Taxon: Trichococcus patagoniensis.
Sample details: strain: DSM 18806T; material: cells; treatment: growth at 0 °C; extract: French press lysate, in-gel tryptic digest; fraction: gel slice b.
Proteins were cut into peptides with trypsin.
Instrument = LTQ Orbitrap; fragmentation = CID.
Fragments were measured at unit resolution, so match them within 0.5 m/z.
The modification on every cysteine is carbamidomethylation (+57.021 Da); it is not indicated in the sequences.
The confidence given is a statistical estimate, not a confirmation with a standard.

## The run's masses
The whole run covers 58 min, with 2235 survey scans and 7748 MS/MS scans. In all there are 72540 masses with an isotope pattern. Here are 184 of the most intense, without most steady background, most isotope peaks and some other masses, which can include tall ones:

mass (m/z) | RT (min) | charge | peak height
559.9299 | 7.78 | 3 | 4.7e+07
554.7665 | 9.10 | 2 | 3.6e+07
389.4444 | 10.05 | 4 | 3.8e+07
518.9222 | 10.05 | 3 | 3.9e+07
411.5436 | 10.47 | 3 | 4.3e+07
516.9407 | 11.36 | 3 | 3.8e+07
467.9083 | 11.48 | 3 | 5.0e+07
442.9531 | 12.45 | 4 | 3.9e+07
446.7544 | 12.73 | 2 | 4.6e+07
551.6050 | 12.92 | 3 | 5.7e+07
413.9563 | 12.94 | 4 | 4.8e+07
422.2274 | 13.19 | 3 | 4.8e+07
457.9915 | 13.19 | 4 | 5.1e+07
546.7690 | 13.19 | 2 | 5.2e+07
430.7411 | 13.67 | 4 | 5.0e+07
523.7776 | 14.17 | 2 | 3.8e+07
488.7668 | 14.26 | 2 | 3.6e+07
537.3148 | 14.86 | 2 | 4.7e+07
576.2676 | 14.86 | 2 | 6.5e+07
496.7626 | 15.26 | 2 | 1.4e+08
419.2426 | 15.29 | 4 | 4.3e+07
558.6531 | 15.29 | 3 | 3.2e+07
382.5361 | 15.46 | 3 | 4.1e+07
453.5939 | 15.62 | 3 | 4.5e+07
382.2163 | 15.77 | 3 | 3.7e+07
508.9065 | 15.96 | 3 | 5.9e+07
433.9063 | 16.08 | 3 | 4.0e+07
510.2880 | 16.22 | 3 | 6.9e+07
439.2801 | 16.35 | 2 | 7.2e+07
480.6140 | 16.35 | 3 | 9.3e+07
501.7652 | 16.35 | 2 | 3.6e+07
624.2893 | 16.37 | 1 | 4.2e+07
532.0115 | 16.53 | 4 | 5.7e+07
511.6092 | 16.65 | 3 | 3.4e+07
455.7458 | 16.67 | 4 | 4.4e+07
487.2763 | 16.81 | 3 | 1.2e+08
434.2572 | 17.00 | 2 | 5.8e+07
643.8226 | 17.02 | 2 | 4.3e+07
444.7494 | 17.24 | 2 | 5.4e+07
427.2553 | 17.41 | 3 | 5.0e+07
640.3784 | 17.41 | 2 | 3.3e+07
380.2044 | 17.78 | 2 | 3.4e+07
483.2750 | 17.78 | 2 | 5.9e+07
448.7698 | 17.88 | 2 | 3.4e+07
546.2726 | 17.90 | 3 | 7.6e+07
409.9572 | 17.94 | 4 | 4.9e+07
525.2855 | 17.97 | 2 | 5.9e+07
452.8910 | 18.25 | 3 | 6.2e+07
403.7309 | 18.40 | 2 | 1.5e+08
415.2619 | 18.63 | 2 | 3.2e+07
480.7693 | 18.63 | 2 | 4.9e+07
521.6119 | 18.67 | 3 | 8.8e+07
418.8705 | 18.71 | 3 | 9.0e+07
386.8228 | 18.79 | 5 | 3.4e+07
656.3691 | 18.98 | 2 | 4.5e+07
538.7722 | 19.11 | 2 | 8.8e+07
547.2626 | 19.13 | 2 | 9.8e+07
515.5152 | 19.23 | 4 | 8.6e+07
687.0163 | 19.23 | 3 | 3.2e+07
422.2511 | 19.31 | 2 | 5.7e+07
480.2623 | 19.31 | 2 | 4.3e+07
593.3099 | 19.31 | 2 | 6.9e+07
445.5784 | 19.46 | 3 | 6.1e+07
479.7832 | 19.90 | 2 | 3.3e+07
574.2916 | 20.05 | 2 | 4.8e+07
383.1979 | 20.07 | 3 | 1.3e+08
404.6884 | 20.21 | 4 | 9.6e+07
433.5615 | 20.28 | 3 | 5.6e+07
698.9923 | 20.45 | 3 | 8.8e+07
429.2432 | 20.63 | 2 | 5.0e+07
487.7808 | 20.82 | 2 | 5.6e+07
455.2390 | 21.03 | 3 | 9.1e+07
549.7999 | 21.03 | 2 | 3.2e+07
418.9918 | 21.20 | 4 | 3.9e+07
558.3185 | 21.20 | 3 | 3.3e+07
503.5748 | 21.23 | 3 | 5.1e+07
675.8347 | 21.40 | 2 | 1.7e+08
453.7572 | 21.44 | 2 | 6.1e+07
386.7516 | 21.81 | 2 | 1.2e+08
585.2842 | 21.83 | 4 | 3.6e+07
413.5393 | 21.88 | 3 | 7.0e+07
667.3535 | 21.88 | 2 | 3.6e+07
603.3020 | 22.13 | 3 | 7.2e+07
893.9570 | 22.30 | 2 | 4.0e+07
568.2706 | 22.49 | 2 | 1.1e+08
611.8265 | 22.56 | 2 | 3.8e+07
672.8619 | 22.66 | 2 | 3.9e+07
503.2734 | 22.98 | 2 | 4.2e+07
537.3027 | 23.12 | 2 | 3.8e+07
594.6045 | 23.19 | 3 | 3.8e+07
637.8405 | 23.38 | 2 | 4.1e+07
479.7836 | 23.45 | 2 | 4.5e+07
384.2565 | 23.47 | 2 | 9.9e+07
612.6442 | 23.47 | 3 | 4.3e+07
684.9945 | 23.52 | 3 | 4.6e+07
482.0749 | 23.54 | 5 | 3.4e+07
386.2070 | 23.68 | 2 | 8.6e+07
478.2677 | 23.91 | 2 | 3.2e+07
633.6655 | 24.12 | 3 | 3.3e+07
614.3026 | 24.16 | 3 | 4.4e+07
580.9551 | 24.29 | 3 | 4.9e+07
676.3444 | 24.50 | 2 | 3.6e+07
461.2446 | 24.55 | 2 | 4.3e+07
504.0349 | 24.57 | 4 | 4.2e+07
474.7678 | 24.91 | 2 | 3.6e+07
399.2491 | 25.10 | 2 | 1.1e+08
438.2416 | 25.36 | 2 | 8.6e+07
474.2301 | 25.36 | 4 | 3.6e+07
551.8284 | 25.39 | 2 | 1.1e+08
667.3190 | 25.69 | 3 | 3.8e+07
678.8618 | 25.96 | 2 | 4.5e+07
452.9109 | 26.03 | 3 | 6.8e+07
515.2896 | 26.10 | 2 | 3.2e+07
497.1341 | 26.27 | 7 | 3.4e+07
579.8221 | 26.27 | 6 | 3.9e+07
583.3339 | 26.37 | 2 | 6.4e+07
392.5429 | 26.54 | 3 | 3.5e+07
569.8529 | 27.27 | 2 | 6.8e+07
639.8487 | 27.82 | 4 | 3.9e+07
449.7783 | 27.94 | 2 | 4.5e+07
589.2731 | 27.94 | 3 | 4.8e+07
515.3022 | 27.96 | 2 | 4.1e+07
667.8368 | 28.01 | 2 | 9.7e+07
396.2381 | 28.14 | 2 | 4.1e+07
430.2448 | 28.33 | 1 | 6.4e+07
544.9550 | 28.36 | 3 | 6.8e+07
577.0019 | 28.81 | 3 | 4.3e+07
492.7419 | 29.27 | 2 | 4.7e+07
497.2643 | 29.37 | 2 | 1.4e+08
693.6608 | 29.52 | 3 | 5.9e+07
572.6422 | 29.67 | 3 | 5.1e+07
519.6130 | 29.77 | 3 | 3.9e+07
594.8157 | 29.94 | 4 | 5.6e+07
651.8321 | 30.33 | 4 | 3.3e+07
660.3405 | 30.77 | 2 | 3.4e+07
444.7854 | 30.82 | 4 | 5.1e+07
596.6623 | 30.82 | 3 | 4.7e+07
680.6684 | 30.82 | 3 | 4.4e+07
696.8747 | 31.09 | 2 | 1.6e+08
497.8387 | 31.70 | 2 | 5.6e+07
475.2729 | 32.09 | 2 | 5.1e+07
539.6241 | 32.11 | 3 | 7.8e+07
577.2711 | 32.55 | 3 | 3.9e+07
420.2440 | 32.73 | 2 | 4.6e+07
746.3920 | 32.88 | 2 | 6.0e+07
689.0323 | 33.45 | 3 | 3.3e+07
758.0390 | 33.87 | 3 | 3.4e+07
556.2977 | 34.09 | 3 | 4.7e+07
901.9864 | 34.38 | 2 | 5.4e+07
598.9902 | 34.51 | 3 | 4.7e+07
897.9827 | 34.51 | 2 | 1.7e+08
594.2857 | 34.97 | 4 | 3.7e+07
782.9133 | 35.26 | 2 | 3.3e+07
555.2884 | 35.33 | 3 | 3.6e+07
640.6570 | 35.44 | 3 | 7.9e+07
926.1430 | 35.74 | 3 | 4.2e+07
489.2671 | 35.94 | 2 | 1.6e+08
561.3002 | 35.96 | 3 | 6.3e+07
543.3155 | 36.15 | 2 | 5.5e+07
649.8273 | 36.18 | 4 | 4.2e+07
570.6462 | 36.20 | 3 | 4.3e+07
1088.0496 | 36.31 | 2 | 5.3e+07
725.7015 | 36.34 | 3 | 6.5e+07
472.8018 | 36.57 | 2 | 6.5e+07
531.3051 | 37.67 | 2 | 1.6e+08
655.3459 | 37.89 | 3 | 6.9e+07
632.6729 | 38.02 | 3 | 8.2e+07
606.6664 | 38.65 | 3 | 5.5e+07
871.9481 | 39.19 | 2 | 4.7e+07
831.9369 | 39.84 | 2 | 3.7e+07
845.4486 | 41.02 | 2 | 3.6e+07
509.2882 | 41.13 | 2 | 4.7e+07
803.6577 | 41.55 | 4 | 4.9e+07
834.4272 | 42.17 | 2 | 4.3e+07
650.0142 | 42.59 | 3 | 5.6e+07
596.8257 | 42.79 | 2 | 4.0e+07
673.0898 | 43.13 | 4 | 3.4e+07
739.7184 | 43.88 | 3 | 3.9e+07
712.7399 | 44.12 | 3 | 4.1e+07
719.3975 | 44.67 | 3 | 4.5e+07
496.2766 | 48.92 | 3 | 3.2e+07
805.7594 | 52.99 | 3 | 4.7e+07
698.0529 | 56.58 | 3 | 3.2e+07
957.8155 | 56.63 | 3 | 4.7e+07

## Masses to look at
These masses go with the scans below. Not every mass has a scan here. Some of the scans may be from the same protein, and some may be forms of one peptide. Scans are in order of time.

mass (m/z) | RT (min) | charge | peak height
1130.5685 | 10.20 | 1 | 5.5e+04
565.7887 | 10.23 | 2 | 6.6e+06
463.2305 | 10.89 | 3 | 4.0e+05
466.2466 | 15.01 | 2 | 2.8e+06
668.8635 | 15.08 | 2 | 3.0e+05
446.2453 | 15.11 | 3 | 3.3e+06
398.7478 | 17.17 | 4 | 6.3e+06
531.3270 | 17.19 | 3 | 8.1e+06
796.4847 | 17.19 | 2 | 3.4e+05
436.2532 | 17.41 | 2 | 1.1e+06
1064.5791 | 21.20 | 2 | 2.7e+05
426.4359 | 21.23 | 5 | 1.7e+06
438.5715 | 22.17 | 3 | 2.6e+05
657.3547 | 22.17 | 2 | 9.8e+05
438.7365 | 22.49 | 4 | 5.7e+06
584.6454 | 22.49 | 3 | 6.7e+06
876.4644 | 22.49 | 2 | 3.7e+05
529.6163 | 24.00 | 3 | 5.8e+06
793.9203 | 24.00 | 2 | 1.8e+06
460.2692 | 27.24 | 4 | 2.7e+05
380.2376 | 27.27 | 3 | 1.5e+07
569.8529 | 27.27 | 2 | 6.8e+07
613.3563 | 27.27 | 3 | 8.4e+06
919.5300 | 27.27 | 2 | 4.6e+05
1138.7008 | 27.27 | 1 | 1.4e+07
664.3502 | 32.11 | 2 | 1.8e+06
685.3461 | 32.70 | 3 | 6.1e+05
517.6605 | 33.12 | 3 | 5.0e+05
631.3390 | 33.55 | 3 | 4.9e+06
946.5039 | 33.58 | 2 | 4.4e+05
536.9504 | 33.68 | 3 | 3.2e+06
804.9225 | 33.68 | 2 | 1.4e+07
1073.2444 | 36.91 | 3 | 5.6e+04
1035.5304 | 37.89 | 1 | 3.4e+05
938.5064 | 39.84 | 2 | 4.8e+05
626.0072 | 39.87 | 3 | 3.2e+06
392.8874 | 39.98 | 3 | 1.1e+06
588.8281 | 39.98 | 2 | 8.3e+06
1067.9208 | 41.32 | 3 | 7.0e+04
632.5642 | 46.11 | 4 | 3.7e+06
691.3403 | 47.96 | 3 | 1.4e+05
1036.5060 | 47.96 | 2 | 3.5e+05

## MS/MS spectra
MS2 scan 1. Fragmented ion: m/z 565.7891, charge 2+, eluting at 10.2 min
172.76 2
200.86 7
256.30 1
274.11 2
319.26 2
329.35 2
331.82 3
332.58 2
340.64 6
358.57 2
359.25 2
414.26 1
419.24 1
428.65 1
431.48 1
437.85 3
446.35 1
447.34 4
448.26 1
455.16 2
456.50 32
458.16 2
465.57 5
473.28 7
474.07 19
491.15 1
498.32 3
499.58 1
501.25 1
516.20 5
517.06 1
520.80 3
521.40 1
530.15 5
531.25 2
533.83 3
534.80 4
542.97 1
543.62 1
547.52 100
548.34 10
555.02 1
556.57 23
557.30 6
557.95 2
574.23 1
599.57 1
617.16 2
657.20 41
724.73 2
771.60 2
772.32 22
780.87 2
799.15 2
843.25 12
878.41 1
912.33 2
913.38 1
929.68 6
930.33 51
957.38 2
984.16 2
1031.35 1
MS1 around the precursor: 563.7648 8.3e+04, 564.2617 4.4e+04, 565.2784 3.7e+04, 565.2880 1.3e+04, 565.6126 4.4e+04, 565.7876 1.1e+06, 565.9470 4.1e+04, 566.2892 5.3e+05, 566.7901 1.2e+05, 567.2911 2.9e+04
Fragment assignments: 657.20 [y6], 772.32 [y7 +D], 843.25 [y8 +A], 930.33 [y9 +S], 465.57 [y9^2+], 516.20 [y10^2+ +T], 474.07 [b5], 799.15 [b8 +PEV], 984.16 [b10 +NA], 456.50 [y9-H2O^2+], 556.57 [p-H2O^2+]
Top hit: VTSADPEVNAK
Certainty: 0.99
Source protein: 6-phospho-beta-glucosidase (C8U37_104112, A0A2T5INR2)

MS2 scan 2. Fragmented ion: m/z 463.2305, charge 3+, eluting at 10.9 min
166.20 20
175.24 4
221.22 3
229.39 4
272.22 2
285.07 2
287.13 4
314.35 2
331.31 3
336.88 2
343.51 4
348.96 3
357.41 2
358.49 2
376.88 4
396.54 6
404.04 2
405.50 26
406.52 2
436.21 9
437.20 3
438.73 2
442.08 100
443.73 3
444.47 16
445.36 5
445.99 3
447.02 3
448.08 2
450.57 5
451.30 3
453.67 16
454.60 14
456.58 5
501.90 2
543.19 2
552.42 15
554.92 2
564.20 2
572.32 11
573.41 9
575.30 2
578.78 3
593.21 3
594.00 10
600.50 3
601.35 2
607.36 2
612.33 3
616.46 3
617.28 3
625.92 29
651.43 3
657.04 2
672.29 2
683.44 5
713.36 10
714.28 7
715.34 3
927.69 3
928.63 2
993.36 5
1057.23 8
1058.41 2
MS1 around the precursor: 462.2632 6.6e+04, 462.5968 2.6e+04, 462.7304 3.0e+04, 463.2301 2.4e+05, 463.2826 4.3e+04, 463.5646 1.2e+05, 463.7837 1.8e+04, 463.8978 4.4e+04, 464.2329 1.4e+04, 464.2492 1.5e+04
Fragment assignments: 175.24 [y1 +R], 331.31 [y2 +R], 166.20 [y2^2+], 444.47 [y8^2+], 501.90 [y9^2+ +D], 552.42 [y10^2+ +T], 625.92 [y11^2+ +M[Oxidation]], 285.07 [b2 +HM[Oxidation]], 1057.23 [b10], 607.36 [b11^2+ +R], 405.50 [b11^3+], 713.36 [y6-H2O], 1058.41 [b10 M+1]
Top hit: HM[Oxidation]TDGVLATDRR
Certainty: 0.99
Source protein: histidine kinase (C8U37_11757, A0A2T5IF41)

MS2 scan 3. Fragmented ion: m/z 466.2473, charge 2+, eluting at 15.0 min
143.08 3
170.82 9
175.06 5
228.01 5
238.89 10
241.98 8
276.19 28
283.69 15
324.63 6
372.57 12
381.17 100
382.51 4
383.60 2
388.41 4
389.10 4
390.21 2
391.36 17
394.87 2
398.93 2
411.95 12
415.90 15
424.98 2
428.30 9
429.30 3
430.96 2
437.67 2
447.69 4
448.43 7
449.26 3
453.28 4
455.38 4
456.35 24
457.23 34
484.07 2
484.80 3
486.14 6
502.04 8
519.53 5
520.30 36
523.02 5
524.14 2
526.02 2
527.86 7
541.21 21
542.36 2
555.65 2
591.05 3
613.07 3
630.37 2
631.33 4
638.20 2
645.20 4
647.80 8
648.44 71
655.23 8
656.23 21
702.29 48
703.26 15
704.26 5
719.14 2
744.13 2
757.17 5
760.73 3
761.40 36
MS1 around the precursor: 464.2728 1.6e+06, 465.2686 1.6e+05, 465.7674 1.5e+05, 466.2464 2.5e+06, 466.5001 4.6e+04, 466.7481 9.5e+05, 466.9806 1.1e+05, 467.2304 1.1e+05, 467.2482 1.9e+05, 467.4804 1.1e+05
Fragment assignments: 175.06 [y1 +R], 276.19 [y2 +T], 391.36 [y3 +D], 520.30 [y4 +E], 648.44 [y5 +Q], 761.40 [y6 +I], 381.17 [y6^2+], 170.82 [b2 +GI], 541.21 [b5 +IQE], 656.23 [b6 +D], 631.33 [y5-NH3], 638.20 [b6-H2O], 143.08 [a2], 457.23 [p-H2O^2+], 542.36 [b5 M+1]
Top hit: GIIQEDTR
Certainty: 0.99
Source protein: Asparagine--tRNA ligase (asnS, A0A2T5ILL7)

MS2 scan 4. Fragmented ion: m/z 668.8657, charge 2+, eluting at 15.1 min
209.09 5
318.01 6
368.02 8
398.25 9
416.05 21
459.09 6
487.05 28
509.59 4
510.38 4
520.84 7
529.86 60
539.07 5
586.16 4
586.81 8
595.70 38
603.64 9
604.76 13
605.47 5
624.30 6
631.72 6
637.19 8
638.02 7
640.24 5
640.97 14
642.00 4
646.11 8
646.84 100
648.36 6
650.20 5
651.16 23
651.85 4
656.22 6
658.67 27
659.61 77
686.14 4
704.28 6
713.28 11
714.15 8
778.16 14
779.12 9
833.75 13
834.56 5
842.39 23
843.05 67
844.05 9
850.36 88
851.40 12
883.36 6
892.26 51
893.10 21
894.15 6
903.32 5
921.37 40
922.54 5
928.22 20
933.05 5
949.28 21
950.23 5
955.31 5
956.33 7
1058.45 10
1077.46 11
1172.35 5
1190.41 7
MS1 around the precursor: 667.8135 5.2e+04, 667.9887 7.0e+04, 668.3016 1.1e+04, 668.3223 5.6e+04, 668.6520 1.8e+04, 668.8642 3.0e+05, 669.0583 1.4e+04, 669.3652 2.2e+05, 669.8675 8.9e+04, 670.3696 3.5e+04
Fragment assignments: 624.30 [y5], 850.36 [y7 +PE], 921.37 [y8 +A], 1058.45 [y9 +H], 529.86 [y9^2+], 416.05 [b3 +FMH], 487.05 [b4 +A], 713.28 [b6 +PE], 949.28 [b8 +HV], 1077.46 [b9 +K], 1190.41 [b10 +I], 903.32 [y8-H2O], 459.09 [a4], 595.70 [b10^2+ or y10^2+], 659.61 [p-H2O^2+], 851.40 [y7 M+1], 922.54 [y8 M+1], 950.23 [b8 M+1]
Top hit: FMHAPEHVKIK
Certainty: 0.99
Source protein: DEAD-box ATP-dependent RNA helicase CshA (cshA, A0A2T5IF61)

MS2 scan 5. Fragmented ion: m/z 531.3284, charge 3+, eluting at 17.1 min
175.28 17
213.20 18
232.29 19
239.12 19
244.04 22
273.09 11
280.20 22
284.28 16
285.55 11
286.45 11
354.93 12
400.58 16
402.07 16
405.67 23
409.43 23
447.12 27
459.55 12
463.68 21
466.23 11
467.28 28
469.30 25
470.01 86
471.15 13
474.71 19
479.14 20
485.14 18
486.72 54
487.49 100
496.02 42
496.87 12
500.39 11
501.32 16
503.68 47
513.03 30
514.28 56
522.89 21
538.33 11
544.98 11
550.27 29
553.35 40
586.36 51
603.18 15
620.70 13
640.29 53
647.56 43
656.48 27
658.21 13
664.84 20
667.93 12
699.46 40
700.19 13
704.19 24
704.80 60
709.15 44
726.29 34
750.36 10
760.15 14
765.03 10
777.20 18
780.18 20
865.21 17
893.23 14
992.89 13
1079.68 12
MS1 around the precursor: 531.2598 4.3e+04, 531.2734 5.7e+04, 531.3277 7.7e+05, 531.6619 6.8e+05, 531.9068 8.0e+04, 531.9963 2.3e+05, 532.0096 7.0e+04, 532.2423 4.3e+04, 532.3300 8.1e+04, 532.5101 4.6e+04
Fragment assignments: 175.28 [y1 +R], 232.29 [y2 +G], 487.49 [y5 +GTP], 586.36 [y6 +V], 699.46 [y7 +I], 640.29 [y12^2+], 704.80 [y13^2+ +K], 470.01 [y13^3+], 503.68 [b9^2+], 553.35 [b10^2+ +V], 469.30 [y5-H2O], 538.33 [b5-NH3]
Top hit: ALKNKPQIIVGTPGR
Certainty: 0.99
Source protein: DEAD-box ATP-dependent RNA helicase CshA (cshA, A0A2T5IF61)

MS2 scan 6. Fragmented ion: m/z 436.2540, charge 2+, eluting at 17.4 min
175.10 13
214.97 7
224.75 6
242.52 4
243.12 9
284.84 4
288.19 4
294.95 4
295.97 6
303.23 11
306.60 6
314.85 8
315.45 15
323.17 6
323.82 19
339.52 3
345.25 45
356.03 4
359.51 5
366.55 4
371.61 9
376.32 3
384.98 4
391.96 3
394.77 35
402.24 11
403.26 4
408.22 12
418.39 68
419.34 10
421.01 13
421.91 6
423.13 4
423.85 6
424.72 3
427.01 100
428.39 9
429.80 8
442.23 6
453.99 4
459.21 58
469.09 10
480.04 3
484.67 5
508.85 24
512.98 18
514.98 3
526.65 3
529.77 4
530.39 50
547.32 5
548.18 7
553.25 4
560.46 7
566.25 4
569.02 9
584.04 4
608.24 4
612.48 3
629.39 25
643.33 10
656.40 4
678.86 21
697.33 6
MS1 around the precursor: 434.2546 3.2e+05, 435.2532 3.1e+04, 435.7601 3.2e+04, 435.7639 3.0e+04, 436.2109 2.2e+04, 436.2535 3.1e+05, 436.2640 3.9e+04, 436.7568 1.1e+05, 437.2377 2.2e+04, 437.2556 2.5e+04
Fragment assignments: 175.10 [y1 +R], 288.19 [y2 +L], 345.25 [y3 +G], 459.21 [y4 +N], 530.39 [y5 +A], 629.39 [y6 +V], 315.45 [y6^2+], 243.12 [b2 +EI], 697.33 [b7], 442.23 [y4-NH3], 566.25 [b6-H2O], 427.01 [p-H2O^2+]
Top hit: EIVANGLR
Certainty: 0.99
Source protein: Carbamoyl-phosphate synthase large subunit (C8U37_11389, A0A2T5IIM5)

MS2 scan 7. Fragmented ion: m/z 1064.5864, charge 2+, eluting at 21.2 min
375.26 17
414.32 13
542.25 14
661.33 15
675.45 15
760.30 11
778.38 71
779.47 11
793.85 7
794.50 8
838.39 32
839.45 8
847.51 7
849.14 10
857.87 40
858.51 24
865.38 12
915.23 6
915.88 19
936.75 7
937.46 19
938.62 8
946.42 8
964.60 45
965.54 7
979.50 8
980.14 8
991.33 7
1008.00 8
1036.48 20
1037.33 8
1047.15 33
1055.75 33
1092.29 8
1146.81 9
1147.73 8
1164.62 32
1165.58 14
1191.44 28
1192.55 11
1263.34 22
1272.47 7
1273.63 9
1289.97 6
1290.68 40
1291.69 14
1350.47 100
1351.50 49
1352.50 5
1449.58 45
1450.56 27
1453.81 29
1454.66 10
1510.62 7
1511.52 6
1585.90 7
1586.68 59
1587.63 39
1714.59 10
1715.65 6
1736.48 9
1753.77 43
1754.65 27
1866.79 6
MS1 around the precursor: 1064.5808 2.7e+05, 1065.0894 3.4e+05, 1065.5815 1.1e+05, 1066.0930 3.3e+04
Fragment assignments: 375.26 [y3 +ISR], 675.45 [y7], 838.39 [y8 +Y], 937.46 [y9 +V], 1036.48 [y10 +V], 1164.62 [y11 +Q], 1263.34 [y12 +V], 1350.47 [y13 +S], 1449.58 [y14 +V], 1586.68 [y15 +H], 793.85 [y15^2+], 1714.59 [y16 +K], 857.87 [y16^2+], 915.88 [y17^2+ +D], 979.50 [y18^2+ +K], 1008.00 [y19^2+ +G], 414.32 [b4], 542.25 [b5 +K], 778.38 [b7 +HV], 865.38 [b8 +S], 964.60 [b9 +V], 1191.44 [b11 +QV], 1290.68 [b12 +V], 1453.81 [b13 +Y], 1510.62 [b14 +G], 1753.77 [b17 +GAD], 1866.79 [b18 +I], 849.14 [y16-H2O^2+], 661.33 [b6-H2O], 760.30 [b7-H2O], 847.51 [b8-H2O], 946.42 [b9-H2O], 1273.63 [b12-NH3], 1055.75 [p-H2O^2+], 779.47 [b7 M+1], 839.45 [y8 M+1], 938.62 [y9 M+1], 965.54 [b9 M+1], 1037.33 [y10 M+1], 1165.58 [y11 M+1], 1192.55 [b11 M+1], 1291.69 [b12 M+1], 1351.50 [y13 M+1], 1450.56 [y14 M+1], 1454.66 [b13 M+1], 1511.52 [b14 M+1], 1587.63 [y15 M+1], 1715.65 [y16 M+1], 1754.65 [b17 M+1]
Top hit: LGKDKHVSVQVVYGGADISR
Certainty: 0.99
Source protein: DEAD-box ATP-dependent RNA helicase CshA (cshA, A0A2T5IF61)

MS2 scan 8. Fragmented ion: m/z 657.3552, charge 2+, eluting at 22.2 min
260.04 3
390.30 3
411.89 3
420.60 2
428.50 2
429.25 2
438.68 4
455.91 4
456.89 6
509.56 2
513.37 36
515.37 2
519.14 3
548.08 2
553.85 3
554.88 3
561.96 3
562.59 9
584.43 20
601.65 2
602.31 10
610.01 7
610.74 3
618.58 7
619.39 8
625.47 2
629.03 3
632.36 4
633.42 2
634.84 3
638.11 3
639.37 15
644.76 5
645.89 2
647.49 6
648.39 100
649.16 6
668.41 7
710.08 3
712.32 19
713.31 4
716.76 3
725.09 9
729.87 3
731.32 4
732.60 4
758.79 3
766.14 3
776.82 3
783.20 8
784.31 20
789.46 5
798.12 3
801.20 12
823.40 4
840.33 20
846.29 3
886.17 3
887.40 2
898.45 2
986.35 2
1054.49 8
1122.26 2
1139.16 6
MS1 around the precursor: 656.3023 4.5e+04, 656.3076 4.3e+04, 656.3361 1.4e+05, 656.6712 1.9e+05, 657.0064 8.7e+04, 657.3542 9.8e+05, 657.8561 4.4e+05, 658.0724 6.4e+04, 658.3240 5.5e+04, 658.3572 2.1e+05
Fragment assignments: 513.37 [y4], 712.32 [y6 +QA], 840.33 [y7 +Q], 1054.49 [y9 +TI], 260.04 [b2 +QM], 602.31 [b5 +TIQ], 801.20 [b7 +QA], 898.45 [b8 +P], 823.40 [y7-NH3], 783.20 [b7-H2O], 784.31 [b7-NH3], 584.43 [y5 or y10-H2O^2+], 648.39 [p-H2O^2+]
Top hit: QMTIQQAPQIR
Certainty: 0.99
Source protein: Uncharacterized protein YaaN involved in tellurite resistance (C8U37_101131, A0A2T5IR40)

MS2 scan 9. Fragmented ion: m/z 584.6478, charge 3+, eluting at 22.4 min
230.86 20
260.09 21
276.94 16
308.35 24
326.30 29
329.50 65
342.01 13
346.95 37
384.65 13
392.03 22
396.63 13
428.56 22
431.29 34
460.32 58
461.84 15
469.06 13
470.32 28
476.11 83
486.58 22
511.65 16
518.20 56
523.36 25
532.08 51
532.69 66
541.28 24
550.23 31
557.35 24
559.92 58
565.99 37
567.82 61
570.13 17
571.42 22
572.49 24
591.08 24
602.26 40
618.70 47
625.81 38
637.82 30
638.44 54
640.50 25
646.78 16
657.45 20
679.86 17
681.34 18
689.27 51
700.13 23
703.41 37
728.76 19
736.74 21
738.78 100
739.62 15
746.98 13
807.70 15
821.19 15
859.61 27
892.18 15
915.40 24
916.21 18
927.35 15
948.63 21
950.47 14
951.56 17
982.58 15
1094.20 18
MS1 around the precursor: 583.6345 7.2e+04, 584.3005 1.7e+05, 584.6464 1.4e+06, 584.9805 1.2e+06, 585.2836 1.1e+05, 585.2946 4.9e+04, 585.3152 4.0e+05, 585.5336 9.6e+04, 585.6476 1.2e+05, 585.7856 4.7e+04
Fragment assignments: 346.95 [y3 +ATR], 460.32 [y4 +I], 689.27 [y7 +ASA], 915.40 [y9 +LI], 571.42 [b5], 950.47 [b8 +HEL], 476.11 [b8^2+], 532.69 [b9^2+ +I], 567.82 [b10^2+ +A], 646.78 [b12^2+ +SA], 703.41 [b13^2+ +I], 637.82 [b12-H2O^2+], 738.78 [y14^2+ or b14^2+], 916.21 [y9 M+1]
Top hit: FQSAHHELIASAIATR
Certainty: 0.99
Source protein: 6-phospho-beta-glucosidase (C8U37_104112, A0A2T5INR2)

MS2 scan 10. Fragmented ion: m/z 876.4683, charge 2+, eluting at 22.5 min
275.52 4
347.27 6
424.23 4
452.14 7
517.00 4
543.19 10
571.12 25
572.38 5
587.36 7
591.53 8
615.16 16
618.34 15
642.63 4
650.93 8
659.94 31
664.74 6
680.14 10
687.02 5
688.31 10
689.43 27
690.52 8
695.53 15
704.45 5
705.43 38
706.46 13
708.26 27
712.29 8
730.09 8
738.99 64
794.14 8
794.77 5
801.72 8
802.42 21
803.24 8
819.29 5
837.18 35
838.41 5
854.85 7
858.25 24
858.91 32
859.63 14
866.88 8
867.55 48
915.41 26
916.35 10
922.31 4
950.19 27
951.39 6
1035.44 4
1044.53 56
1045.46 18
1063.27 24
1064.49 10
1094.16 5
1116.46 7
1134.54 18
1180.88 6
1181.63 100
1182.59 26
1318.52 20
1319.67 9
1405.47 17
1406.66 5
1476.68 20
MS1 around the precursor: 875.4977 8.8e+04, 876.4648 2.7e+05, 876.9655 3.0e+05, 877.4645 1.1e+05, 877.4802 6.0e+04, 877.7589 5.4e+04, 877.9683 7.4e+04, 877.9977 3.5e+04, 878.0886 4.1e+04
Same neutral mass as scan 9, at another charge and at about the same time. The peaks in common include that scan's b5, b8, y3, y7 and y9.
Fragment assignments: 347.27 [y3 +ATR], 618.34 [y6 +SAI], 689.43 [y7 +A], 802.42 [y8 +I], 915.41 [y9 +L], 1044.53 [y10 +E], 1181.63 [y11 +H], 591.53 [y11^2+], 1318.52 [y12 +H], 659.94 [y12^2+], 695.53 [y13^2+ +A], 571.12 [b5], 708.26 [b6 +H], 837.18 [b7 +E], 950.19 [b8 +L], 1063.27 [b9 +I], 1134.54 [b10 +A], 1405.47 [b13 +SAI], 650.93 [y12-H2O^2+], 819.29 [b7-H2O], 1116.46 [b10-H2O], 543.19 [a5], 680.14 [a6], 922.31 [a8], 1035.44 [a9], 738.99 [y14^2+ or b14^2+], 1476.68 [y14 or b14], 867.55 [p-H2O^2+], 690.52 [y7 M+1], 803.24 [y8 M+1], 916.35 [y9 M+1], 951.39 [b8 M+1], 1182.59 [y11 M+1], 1319.67 [y12 M+1], 1406.66 [b13 M+1]
Top hit: FQSAHHELIASAIATR
Certainty: 0.99
Source protein: 6-phospho-beta-glucosidase (C8U37_104112, A0A2T5INR2)

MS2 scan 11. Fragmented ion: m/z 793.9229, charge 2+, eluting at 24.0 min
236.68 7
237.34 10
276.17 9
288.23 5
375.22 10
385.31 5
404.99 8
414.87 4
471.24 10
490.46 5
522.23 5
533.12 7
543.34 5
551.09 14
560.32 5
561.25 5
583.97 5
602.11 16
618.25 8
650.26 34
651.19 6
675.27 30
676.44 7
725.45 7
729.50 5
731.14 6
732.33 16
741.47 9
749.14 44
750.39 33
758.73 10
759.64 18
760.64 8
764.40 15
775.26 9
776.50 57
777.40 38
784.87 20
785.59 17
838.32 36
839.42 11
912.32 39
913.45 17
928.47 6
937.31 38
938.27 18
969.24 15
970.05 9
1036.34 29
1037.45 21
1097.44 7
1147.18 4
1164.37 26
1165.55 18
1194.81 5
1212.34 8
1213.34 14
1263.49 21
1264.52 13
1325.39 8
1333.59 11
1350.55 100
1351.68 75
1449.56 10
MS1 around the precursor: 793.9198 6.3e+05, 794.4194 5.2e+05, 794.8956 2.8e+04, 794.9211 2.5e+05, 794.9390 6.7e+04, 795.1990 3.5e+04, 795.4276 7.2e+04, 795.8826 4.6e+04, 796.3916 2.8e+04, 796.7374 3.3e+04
Against scan 7, this peptide measures about 541.33 Da lighter. Recurring here: scan 7's y7, y8, y9, y10, y11, y12, y13 and y14. Shifted by that mass: scan 7's b11 to 650.26 (b6 here), b12 to 749.14 (b7 here), b13 to 912.32 (b8 here), b14 to 969.24 (b9 here), b17 to 1212.34 (b12 here).
Fragment assignments: 375.22 [y3 +ISR], 561.25 [y5 +AD], 618.25 [y6 +G], 675.27 [y7 +G], 838.32 [y8 +Y], 937.31 [y9 +V], 1036.34 [y10 +V], 1164.37 [y11 +Q], 1263.49 [y12 +V], 1350.55 [y13 +S], 1449.56 [y14 +V], 725.45 [y14^2+], 551.09 [b5], 650.26 [b6 +V], 749.14 [b7 +V], 912.32 [b8 +Y], 969.24 [b9 +G], 1097.44 [b11 +GA], 1212.34 [b12 +D], 1325.39 [b13 +I], 1333.59 [y13-NH3], 404.99 [b4-H2O], 533.12 [b5-H2O], 731.14 [b7-H2O], 732.33 [b7-NH3], 784.87 [p-H2O^2+], 785.59 [p-NH3^2+], 651.19 [b6 M+1], 676.44 [y7 M+1], 839.42 [y8 M+1], 913.45 [b8 M+1], 938.27 [y9 M+1], 970.05 [b9 M+1], 1037.45 [y10 M+1], 1165.55 [y11 M+1], 1264.52 [y12 M+1], 1351.68 [y13 M+1]
Top hit: HVSVQVVYGGADISR
Certainty: 0.99
Source protein: DEAD-box ATP-dependent RNA helicase CshA (cshA, A0A2T5IF61)

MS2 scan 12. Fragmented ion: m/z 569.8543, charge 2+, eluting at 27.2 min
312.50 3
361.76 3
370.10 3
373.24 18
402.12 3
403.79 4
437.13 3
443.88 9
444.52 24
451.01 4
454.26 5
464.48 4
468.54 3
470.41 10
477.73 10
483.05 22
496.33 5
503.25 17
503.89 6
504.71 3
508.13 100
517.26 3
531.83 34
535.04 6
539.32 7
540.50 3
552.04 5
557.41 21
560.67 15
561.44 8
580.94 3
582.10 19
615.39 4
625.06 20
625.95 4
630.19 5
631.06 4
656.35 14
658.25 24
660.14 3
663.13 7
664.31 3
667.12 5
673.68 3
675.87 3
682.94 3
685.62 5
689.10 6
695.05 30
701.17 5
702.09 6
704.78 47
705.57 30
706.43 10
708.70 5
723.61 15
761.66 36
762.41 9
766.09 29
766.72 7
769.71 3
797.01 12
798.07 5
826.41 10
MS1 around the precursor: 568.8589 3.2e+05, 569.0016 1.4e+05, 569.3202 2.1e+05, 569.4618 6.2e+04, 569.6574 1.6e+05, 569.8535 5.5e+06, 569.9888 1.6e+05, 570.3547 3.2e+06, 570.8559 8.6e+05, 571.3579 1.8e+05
Fragment assignments: 373.24 [y3 +PTR], 443.88 [y4 +A], 557.41 [y5 +I], 656.35 [y6 +V], 826.41 [y8 +GI], 477.73 [y9^2+ +Q], 370.10 [b4], 483.05 [b5 +I], 582.10 [b6 +V], 560.67 [p-H2O^2+]
Top hit: AIQGIVIAPTR
Certainty: 0.99
Source protein: DEAD-box ATP-dependent RNA helicase CshA (cshA, A0A2T5IF61)

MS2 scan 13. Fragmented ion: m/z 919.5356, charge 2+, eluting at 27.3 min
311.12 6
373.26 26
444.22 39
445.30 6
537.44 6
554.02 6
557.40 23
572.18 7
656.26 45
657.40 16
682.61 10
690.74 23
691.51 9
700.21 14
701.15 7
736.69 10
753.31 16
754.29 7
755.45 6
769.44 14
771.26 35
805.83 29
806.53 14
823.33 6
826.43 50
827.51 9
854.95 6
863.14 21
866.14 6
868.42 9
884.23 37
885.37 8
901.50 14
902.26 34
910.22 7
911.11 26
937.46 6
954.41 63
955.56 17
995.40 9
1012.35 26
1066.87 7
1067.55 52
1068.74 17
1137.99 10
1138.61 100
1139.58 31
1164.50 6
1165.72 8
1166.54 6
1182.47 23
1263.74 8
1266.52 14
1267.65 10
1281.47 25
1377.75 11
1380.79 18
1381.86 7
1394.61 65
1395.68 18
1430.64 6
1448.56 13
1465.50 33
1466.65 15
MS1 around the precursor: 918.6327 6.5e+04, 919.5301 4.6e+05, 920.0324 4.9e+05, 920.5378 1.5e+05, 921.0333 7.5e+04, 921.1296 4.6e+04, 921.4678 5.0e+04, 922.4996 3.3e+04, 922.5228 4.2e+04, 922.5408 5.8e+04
Against scan 12, the neutral mass is about 699.36 Da heavier. Shared peaks include scan 12's y3, y4, y5, y6 and y8. Shifted by that mass: scan 12's b5 to 1182.47 (b11 here), b6 to 1281.47 (b12 here).
Fragment assignments: 373.26 [y3 +PTR], 444.22 [y4 +A], 557.40 [y5 +I], 656.26 [y6 +V], 769.44 [y7 +I], 826.43 [y8 +G], 954.41 [y9 +Q], 1067.55 [y10 +I], 1138.61 [y11 +A], 1266.52 [y12 +K], 1380.79 [y13 +N], 690.74 [y13^2+], 805.83 [y15^2+ +TE], 863.14 [y16^2+ +N], 572.18 [b5], 700.21 [b6 +K], 771.26 [b7 +A], 884.23 [b8 +I], 1012.35 [b9 +Q], 1182.47 [b11 +GI], 1281.47 [b12 +V], 1394.61 [b13 +I], 1465.50 [b14 +A], 937.46 [y9-NH3], 311.12 [b3-H2O], 554.02 [b5-H2O], 753.31 [b7-H2O], 995.40 [b9-NH3], 1164.50 [b11-H2O], 1377.75 [b13-NH3], 1448.56 [b14-NH3], 445.30 [y4 M+1], 657.40 [y6 M+1], 701.15 [b6 M+1], 827.51 [y8 M+1], 885.37 [b8 M+1], 955.56 [y9 M+1], 1068.74 [y10 M+1], 1139.58 [y11 M+1], 1267.65 [y12 M+1], 1381.86 [y13 M+1], 1395.68 [b13 M+1], 1466.65 [b14 M+1]
Top hit: INTENKAIQGIVIAPTR
Certainty: 0.99
Source protein: DEAD-box ATP-dependent RNA helicase CshA (cshA, A0A2T5IF61)

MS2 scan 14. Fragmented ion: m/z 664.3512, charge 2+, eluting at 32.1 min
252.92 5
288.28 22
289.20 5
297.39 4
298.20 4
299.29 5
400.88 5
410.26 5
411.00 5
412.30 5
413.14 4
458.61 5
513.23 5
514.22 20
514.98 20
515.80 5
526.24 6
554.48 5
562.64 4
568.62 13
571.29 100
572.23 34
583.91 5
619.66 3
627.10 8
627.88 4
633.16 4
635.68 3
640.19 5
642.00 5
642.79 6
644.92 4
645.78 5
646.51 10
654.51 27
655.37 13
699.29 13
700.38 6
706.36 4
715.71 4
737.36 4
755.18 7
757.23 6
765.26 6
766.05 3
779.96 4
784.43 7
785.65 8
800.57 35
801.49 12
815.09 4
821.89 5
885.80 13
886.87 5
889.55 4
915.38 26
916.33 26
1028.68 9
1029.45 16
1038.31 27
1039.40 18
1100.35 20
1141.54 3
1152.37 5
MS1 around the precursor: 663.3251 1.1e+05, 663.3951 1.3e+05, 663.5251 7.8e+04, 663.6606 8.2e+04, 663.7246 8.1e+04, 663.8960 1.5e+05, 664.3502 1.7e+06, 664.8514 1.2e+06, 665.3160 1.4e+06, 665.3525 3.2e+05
Fragment assignments: 916.33 [y8], 1029.45 [y9 +I], 1100.35 [y10 +A], 299.29 [b3 +VQA], 412.30 [b4 +I], 513.23 [b5 +T], 757.23 [b7-H2O]
Top hit: VQAITDFTAYAK
Certainty: 0.90
Source protein: DUF4015 domain-containing protein (C8U37_10887, A0A2T5IL52)

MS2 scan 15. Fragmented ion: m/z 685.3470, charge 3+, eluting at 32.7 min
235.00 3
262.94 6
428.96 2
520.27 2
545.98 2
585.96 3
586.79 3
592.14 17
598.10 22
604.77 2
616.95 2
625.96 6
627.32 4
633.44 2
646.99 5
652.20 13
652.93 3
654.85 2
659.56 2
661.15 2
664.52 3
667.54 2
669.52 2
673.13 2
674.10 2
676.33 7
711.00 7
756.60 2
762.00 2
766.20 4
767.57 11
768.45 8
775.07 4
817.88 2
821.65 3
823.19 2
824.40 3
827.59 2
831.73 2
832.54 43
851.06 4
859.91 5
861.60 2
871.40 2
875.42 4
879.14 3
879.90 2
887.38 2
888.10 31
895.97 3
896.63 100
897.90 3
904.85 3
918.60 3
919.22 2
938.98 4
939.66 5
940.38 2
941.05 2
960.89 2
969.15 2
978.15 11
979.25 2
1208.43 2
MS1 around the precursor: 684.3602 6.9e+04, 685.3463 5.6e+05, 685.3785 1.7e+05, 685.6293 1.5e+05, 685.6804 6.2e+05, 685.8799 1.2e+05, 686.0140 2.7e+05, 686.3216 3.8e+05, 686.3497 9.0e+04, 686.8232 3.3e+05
Fragment assignments: 625.96 [y12^2+], 767.57 [y15^2+ +NGL], 896.63 [y17^2+ +QE], 598.10 [y17^3+], 978.15 [y18^2+ +Y], 652.20 [y18^3+], 919.22 [b17^2+], 592.14 [y17-H2O^3+], 832.54 [y8 or y16^2+]
Top hit: VYQENGLEAAFSQAKAEAK
Certainty: 0.99
Source protein: Biotin carboxylase (C8U37_10971, A0A2T5IKF4)

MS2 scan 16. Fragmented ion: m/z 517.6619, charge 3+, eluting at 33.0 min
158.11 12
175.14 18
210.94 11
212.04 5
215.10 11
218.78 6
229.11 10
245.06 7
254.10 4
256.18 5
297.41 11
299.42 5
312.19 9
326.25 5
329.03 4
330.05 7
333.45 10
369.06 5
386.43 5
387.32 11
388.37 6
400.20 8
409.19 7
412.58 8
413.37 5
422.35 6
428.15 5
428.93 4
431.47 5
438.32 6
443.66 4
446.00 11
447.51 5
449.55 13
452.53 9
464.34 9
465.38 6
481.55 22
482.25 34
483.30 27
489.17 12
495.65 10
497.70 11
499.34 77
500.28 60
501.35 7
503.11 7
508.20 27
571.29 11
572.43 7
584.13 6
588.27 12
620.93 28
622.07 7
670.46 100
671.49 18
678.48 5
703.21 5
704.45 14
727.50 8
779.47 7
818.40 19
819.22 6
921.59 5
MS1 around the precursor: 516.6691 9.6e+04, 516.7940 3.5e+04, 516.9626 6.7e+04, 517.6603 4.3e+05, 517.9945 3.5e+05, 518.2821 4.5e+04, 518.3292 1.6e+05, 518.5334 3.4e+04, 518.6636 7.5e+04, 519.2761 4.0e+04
Fragment assignments: no ion series assigned
Top hit: unidentified

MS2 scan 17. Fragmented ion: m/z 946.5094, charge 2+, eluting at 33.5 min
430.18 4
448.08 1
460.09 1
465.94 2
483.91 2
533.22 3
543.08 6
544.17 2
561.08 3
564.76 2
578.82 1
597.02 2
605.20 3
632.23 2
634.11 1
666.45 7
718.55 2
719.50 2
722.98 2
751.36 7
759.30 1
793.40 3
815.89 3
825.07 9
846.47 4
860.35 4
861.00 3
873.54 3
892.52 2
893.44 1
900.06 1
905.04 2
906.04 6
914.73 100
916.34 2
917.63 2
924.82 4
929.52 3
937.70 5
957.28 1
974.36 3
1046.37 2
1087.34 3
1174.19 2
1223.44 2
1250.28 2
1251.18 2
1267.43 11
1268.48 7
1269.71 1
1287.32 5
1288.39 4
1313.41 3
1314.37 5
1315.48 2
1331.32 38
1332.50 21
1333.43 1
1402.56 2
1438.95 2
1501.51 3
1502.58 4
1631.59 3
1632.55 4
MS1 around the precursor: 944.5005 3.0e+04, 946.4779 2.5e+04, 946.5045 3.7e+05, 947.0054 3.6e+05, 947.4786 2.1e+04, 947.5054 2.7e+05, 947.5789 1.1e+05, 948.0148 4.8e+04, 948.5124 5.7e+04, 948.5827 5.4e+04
Fragment assignments: 605.20 [y5], 974.36 [y8 +QKI], 1087.34 [y9 +L], 1331.32 [y11 +PM[Oxidation]], 1501.51 [y13 +GL], 751.36 [y13^2+], 825.07 [y14^2+ +F], 860.35 [y15^2+ +A], 561.08 [b6], 1502.58 [b14], 1313.41 [y11-H2O], 1314.37 [y11-NH3], 543.08 [b6-H2O], 533.22 [a6], 544.17 [b6-H2O M+1], 1315.48 [y11-NH3 M+1], 1332.50 [y11 M+1]
Top hit: TAAFGLPM[Oxidation]LQKINTENK
Certainty: 0.99
Source protein: DEAD-box ATP-dependent RNA helicase CshA (cshA, A0A2T5IF61)

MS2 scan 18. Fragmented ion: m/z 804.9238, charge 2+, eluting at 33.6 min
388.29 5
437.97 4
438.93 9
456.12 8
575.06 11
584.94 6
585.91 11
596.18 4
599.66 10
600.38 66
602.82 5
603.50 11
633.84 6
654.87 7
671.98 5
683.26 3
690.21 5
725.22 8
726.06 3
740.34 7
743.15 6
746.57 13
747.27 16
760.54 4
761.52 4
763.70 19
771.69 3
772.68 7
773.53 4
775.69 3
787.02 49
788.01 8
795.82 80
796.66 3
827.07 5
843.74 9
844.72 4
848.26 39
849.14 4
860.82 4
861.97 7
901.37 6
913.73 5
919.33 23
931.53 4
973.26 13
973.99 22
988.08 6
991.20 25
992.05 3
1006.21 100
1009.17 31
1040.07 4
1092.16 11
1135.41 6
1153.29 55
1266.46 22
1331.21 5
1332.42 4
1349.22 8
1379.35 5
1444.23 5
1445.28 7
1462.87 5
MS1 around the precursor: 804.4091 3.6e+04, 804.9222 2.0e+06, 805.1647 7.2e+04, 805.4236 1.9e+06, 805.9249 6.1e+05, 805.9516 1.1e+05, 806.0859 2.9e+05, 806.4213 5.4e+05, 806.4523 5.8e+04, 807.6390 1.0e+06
Fragment assignments: 388.29 [y3 +QIK], 600.38 [y5 +PD], 747.27 [y6 +M[Oxidation]], 848.26 [y7 +T], 919.33 [y8 +A], 1006.21 [y9 +S], 1153.29 [y10 +F], 1266.46 [y11 +L], 633.84 [y11^2+], 456.12 [b4], 603.50 [b5 +F], 690.21 [b6 +S], 1009.17 [b9 +ATM[Oxidation]], 901.37 [y8-H2O], 1135.41 [y10-H2O], 438.93 [b4-NH3], 743.15 [b7-H2O], 991.20 [b9-H2O], 575.06 [a5], 795.82 [p-H2O^2+], 849.14 [y7 M+1], 992.05 [b9-H2O M+1]
Top hit: QTLLFSATM[Oxidation]PDQIK
Certainty: 0.99
Source protein: DEAD-box ATP-dependent RNA helicase CshA (cshA, A0A2T5IF61)

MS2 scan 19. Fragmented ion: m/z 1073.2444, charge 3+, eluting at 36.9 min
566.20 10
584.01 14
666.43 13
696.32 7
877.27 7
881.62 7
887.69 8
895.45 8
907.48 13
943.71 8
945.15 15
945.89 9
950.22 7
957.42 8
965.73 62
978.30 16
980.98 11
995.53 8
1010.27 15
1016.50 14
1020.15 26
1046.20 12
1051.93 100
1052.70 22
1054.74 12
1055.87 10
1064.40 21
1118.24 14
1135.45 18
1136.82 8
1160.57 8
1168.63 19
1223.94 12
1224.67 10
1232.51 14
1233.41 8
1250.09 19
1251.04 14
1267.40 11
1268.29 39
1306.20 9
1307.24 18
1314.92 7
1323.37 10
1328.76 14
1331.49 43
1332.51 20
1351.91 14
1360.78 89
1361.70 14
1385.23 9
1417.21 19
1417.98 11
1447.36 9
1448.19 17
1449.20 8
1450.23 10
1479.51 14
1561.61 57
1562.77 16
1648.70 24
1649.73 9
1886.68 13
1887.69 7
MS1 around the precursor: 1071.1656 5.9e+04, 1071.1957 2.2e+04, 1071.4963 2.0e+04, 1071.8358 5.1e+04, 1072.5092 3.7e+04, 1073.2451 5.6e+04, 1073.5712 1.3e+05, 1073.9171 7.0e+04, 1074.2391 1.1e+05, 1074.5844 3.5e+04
Fragment assignments: 1331.49 [y11], 1648.70 [y14 +FGL], 1118.24 [y21^2+], 1168.63 [y22^2+ +T], 1232.51 [y23^2+ +Q], 1268.29 [y24^2+ +A], 1360.78 [y26^2+ +GQ], 1417.21 [y27^2+ +I], 978.30 [y28^3+ +V], 887.69 [b19^2+], 1307.24 [b26^2+], 1479.51 [b29^2+ +NTE], 957.42 [y8-NH3], 1323.37 [y25-H2O^2+], 1351.91 [y26-H2O^2+], 666.43 [b7-NH3 or y11^2+], 943.71 [b28^3+ or b20^2+], 1649.73 [y14 M+1]
Top hit: GLDVIGQAQTGTGKTAAFGLPM[Oxidation]LQKINTENK
Certainty: 0.90
Source protein: DEAD-box ATP-dependent RNA helicase CshA (cshA, A0A2T5IF61)

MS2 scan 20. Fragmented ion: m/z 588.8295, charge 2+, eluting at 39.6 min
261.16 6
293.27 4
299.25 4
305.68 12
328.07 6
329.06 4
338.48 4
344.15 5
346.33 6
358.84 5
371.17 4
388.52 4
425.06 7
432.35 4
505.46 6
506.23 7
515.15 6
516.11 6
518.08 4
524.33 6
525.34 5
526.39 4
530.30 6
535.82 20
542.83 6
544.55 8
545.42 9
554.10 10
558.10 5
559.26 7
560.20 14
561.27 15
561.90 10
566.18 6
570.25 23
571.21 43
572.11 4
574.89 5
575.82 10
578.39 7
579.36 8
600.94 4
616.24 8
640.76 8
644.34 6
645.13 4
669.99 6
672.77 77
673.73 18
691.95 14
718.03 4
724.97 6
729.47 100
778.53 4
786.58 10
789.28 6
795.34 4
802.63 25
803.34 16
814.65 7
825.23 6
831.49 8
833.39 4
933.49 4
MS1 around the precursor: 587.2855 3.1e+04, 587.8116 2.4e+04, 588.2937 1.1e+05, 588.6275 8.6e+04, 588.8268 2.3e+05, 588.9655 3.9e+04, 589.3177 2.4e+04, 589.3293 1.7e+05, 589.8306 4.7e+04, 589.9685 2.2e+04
Compared with scan 17, this peptide measures about 715.36 Da lighter. Shared peaks include scan 17's b6. Shifted by that mass: scan 17's y11 to 616.24 (y5 here), y13 to 786.58 (y7 here).
Fragment assignments: 616.24 [y5], 729.47 [y6 +L], 786.58 [y7 +G], 933.49 [y8 +F], 561.27 [b6], 789.28 [b8 +PM]
Top hit: TAAFGLPMLQK
Certainty: 0.95
Source protein: DEAD-box ATP-dependent RNA helicase CshA (cshA, A0A2T5IF61)

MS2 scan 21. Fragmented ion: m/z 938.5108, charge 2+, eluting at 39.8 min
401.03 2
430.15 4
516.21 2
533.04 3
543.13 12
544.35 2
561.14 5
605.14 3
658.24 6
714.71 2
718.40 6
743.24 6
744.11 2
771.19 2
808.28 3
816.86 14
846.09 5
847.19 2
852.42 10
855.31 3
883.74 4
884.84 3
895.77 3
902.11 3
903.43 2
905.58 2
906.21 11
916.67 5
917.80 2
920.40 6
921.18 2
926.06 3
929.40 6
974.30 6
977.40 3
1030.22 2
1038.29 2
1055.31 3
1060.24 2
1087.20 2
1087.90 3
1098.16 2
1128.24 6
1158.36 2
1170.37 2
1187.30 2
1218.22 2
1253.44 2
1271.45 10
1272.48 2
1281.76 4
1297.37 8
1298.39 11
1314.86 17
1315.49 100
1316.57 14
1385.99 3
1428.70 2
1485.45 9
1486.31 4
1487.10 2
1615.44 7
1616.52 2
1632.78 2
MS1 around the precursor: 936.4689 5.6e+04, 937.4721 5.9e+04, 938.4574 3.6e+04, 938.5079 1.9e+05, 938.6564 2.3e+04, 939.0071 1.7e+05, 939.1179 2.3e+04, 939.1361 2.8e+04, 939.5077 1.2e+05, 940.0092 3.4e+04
Against scan 17, the neutral mass is about 16.00 Da lighter. The peaks in common include that scan's b6, y5 and y8. Moved by the same mass, divided by the ion's charge: that scan's y11 to 1315.49, y13 to 1485.45, y13^2+ to 743.24, y14^2+ to 816.86, y15^2+ to 852.42.
Fragment assignments: 605.14 [y5], 846.09 [y7 +KI], 974.30 [y8 +Q], 1315.49 [y11 +PML], 1428.70 [y12 +L], 1485.45 [y13 +G], 743.24 [y13^2+], 1632.78 [y14 +F], 816.86 [y14^2+], 852.42 [y15^2+ +A], 561.14 [b6], 902.11 [b9 +PML], 1030.22 [b10 +Q], 1158.36 [b11 +K], 1271.45 [b12 +I], 1297.37 [y11-H2O], 1298.39 [y11-NH3], 430.15 [b5-H2O], 543.13 [b6-H2O], 771.19 [b8-H2O], 1253.44 [b12-H2O], 533.04 [a6], 929.40 [p-H2O^2+], 847.19 [y7 M+1], 1272.48 [b12 M+1], 1316.57 [y11 M+1], 1486.31 [y13 M+1]
Top hit: TAAFGLPMLQKINTENK
Certainty: 0.99
Source protein: DEAD-box ATP-dependent RNA helicase CshA (cshA, A0A2T5IF61)

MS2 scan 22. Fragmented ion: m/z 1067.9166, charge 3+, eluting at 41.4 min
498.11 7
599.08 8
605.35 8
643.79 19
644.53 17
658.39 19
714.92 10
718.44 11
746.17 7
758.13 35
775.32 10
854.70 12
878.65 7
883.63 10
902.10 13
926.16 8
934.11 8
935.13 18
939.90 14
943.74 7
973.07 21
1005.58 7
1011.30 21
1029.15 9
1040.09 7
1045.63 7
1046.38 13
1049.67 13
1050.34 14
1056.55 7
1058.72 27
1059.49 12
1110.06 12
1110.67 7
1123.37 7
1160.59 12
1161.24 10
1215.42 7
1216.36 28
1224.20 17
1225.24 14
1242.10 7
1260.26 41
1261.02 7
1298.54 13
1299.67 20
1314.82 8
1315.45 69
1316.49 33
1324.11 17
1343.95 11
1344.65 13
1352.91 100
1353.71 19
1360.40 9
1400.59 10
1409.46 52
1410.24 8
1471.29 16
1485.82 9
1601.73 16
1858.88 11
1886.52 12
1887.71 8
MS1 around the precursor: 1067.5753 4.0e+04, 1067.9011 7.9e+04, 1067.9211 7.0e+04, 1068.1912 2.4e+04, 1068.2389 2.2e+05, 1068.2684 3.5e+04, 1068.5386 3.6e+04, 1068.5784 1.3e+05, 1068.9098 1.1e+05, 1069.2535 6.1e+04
Compared with scan 19, this peptide measures about 15.98 Da lighter. Shifted by that mass, divided by the ion's charge: that scan's b26^2+ to 1299.67, b29^2+ to 1471.29, y11 to 1315.45, y21^2+ to 1110.06, y22^2+ to 1160.59.
Fragment assignments: 605.35 [y5], 718.44 [y6 +I], 1315.45 [y11], 658.39 [y11^2+], 1485.82 [y13 +GL], 1110.06 [y21^2+], 1160.59 [y22^2+ +T], 1260.26 [y24^2+ +AQ], 1324.11 [y25^2+ +Q], 1352.91 [y26^2+ +G], 1409.46 [y27^2+ +I], 939.90 [y27^3+], 973.07 [y28^3+ +V], 1011.30 [y29^3+ +D], 498.11 [b5], 1299.67 [b26^2+], 1471.29 [b29^2+ +NTE], 1343.95 [y26-H2O^2+], 878.65 [b19-H2O^2+], 935.13 [b20-H2O^2+], 1316.49 [y11 M+1]
Top hit: GLDVIGQAQTGTGKTAAFGLPMLQKINTENK
Certainty: 0.90
Source protein: DEAD-box ATP-dependent RNA helicase CshA (cshA, A0A2T5IF61)

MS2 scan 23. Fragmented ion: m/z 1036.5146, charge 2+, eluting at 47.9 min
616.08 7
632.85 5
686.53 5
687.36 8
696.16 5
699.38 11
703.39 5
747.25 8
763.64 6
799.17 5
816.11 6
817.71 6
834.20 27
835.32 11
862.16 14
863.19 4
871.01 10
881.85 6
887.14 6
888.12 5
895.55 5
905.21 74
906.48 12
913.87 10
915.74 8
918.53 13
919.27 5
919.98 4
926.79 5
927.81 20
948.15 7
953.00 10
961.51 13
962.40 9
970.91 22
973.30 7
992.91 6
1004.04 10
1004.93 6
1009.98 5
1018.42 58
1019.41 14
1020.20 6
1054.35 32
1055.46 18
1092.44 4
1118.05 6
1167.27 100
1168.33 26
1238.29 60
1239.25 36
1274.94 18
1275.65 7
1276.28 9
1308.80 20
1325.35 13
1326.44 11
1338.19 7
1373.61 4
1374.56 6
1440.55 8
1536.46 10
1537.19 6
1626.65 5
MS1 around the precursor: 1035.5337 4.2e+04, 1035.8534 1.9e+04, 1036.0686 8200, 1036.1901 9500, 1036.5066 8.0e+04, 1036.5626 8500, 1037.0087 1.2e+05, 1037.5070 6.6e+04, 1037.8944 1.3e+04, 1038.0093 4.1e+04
Fragment assignments: 747.25 [y7], 834.20 [y8 +S], 905.21 [y9 +A], 1018.42 [y10 +I], 1373.61 [y13 +KQV], 687.36 [y13^2+], 1536.46 [y14 +Y], 919.27 [y16^2+ +DW], 992.91 [y17^2+ +F], 1054.35 [b8], 1167.27 [b9 +I], 1238.29 [b10 +A], 1325.35 [b11 +S], 970.91 [b17^2+], 816.11 [y8-H2O], 887.14 [y9-H2O], 799.17 [a6], 835.32 [y8 M+1], 1019.41 [y10 M+1], 1055.46 [b8 M+1], 1168.33 [b9 M+1], 1239.25 [b10 M+1], 1326.44 [b11 M+1]
Top hit: SFDWYKQVIASNGEDLSI
Certainty: 0.99
Source protein: 6-phospho-beta-glucosidase (C8U37_104112, A0A2T5INR2)

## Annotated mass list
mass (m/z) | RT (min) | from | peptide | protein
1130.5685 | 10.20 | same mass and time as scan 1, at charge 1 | VTSADPEVNAK | 6-phospho-beta-glucosidase (A0A2T5INR2)
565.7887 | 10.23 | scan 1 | VTSADPEVNAK | 6-phospho-beta-glucosidase (A0A2T5INR2)
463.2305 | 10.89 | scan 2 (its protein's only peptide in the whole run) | HM[Oxidation]TDGVLATDRR | histidine kinase (A0A2T5IF41) (rests on one peptide)
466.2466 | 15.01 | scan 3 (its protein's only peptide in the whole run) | GIIQEDTR | asnS (rests on one peptide)
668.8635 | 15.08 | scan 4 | FMHAPEHVKIK | cshA
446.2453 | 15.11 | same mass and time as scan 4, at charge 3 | FMHAPEHVKIK | cshA
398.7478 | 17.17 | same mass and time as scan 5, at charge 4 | ALKNKPQIIVGTPGR | cshA
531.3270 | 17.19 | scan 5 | ALKNKPQIIVGTPGR | cshA
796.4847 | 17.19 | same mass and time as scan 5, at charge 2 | ALKNKPQIIVGTPGR | cshA
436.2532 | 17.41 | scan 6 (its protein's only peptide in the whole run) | EIVANGLR | Carbamoyl-phosphate synthase large subunit (A0A2T5IIM5) (rests on one peptide)
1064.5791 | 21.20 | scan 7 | LGKDKHVSVQVVYGGADISR | cshA
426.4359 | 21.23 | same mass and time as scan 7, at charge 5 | LGKDKHVSVQVVYGGADISR | cshA
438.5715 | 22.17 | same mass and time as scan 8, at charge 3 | QMTIQQAPQIR | Uncharacterized protein YaaN involved in tellurite resistance (A0A2T5IR40)
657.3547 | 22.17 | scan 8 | QMTIQQAPQIR | Uncharacterized protein YaaN involved in tellurite resistance (A0A2T5IR40)
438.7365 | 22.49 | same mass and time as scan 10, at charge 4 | FQSAHHELIASAIATR | 6-phospho-beta-glucosidase (A0A2T5INR2)
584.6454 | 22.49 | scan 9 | FQSAHHELIASAIATR | 6-phospho-beta-glucosidase (A0A2T5INR2)
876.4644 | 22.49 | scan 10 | FQSAHHELIASAIATR | 6-phospho-beta-glucosidase (A0A2T5INR2)
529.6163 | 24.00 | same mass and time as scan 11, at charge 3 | HVSVQVVYGGADISR | cshA
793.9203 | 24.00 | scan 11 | HVSVQVVYGGADISR | cshA
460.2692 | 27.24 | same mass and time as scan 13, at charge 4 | INTENKAIQGIVIAPTR | cshA
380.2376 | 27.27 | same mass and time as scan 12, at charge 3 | AIQGIVIAPTR | cshA
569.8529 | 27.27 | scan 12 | AIQGIVIAPTR | cshA
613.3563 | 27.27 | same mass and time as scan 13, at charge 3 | INTENKAIQGIVIAPTR | cshA
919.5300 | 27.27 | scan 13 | INTENKAIQGIVIAPTR | cshA
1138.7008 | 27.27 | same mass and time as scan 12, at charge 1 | AIQGIVIAPTR | cshA
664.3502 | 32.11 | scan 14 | VQAITDFTAYAK | DUF4015 domain-containing protein (A0A2T5IL52)
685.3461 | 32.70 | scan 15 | VYQENGLEAAFSQAKAEAK | Biotin carboxylase (A0A2T5IKF4)
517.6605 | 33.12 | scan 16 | unknown | -
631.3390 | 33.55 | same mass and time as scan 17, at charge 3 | TAAFGLPM[Oxidation]LQKINTENK | cshA
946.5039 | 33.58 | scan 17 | TAAFGLPM[Oxidation]LQKINTENK | cshA
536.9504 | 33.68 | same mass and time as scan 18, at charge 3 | QTLLFSATM[Oxidation]PDQIK | cshA
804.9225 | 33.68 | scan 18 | QTLLFSATM[Oxidation]PDQIK | cshA
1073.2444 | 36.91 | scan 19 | GLDVIGQAQTGTGKTAAFGLPM[Oxidation]LQKINTENK | cshA
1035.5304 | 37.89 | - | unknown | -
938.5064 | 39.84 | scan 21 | TAAFGLPMLQKINTENK | cshA
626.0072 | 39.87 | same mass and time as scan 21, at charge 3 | TAAFGLPMLQKINTENK | cshA
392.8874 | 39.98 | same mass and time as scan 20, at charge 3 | TAAFGLPMLQK | cshA
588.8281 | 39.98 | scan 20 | TAAFGLPMLQK | cshA
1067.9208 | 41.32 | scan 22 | GLDVIGQAQTGTGKTAAFGLPMLQKINTENK | cshA
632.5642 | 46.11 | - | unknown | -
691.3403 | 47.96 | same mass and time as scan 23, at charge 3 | SFDWYKQVIASNGEDLSI | 6-phospho-beta-glucosidase (A0A2T5INR2)
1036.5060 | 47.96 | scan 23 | SFDWYKQVIASNGEDLSI | 6-phospho-beta-glucosidase (A0A2T5INR2)

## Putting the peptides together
- Scans 1, 9, 10 and 23: 3 peptides of 6-phospho-beta-glucosidase (C8U37_104112, A0A2T5INR2). These scans cover residues 206-221, 315-325 and 459-476 of its 476 residues.
- Scans 4, 5, 7, 11, 12, 13, 17, 18, 19, 20, 21 and 22: 10 peptides of DEAD-box ATP-dependent RNA helicase CshA (cshA, A0A2T5IF61). These scans cover residues 38-79, 92-111, 115-129, 176-189 and 195-205 of its 524 residues.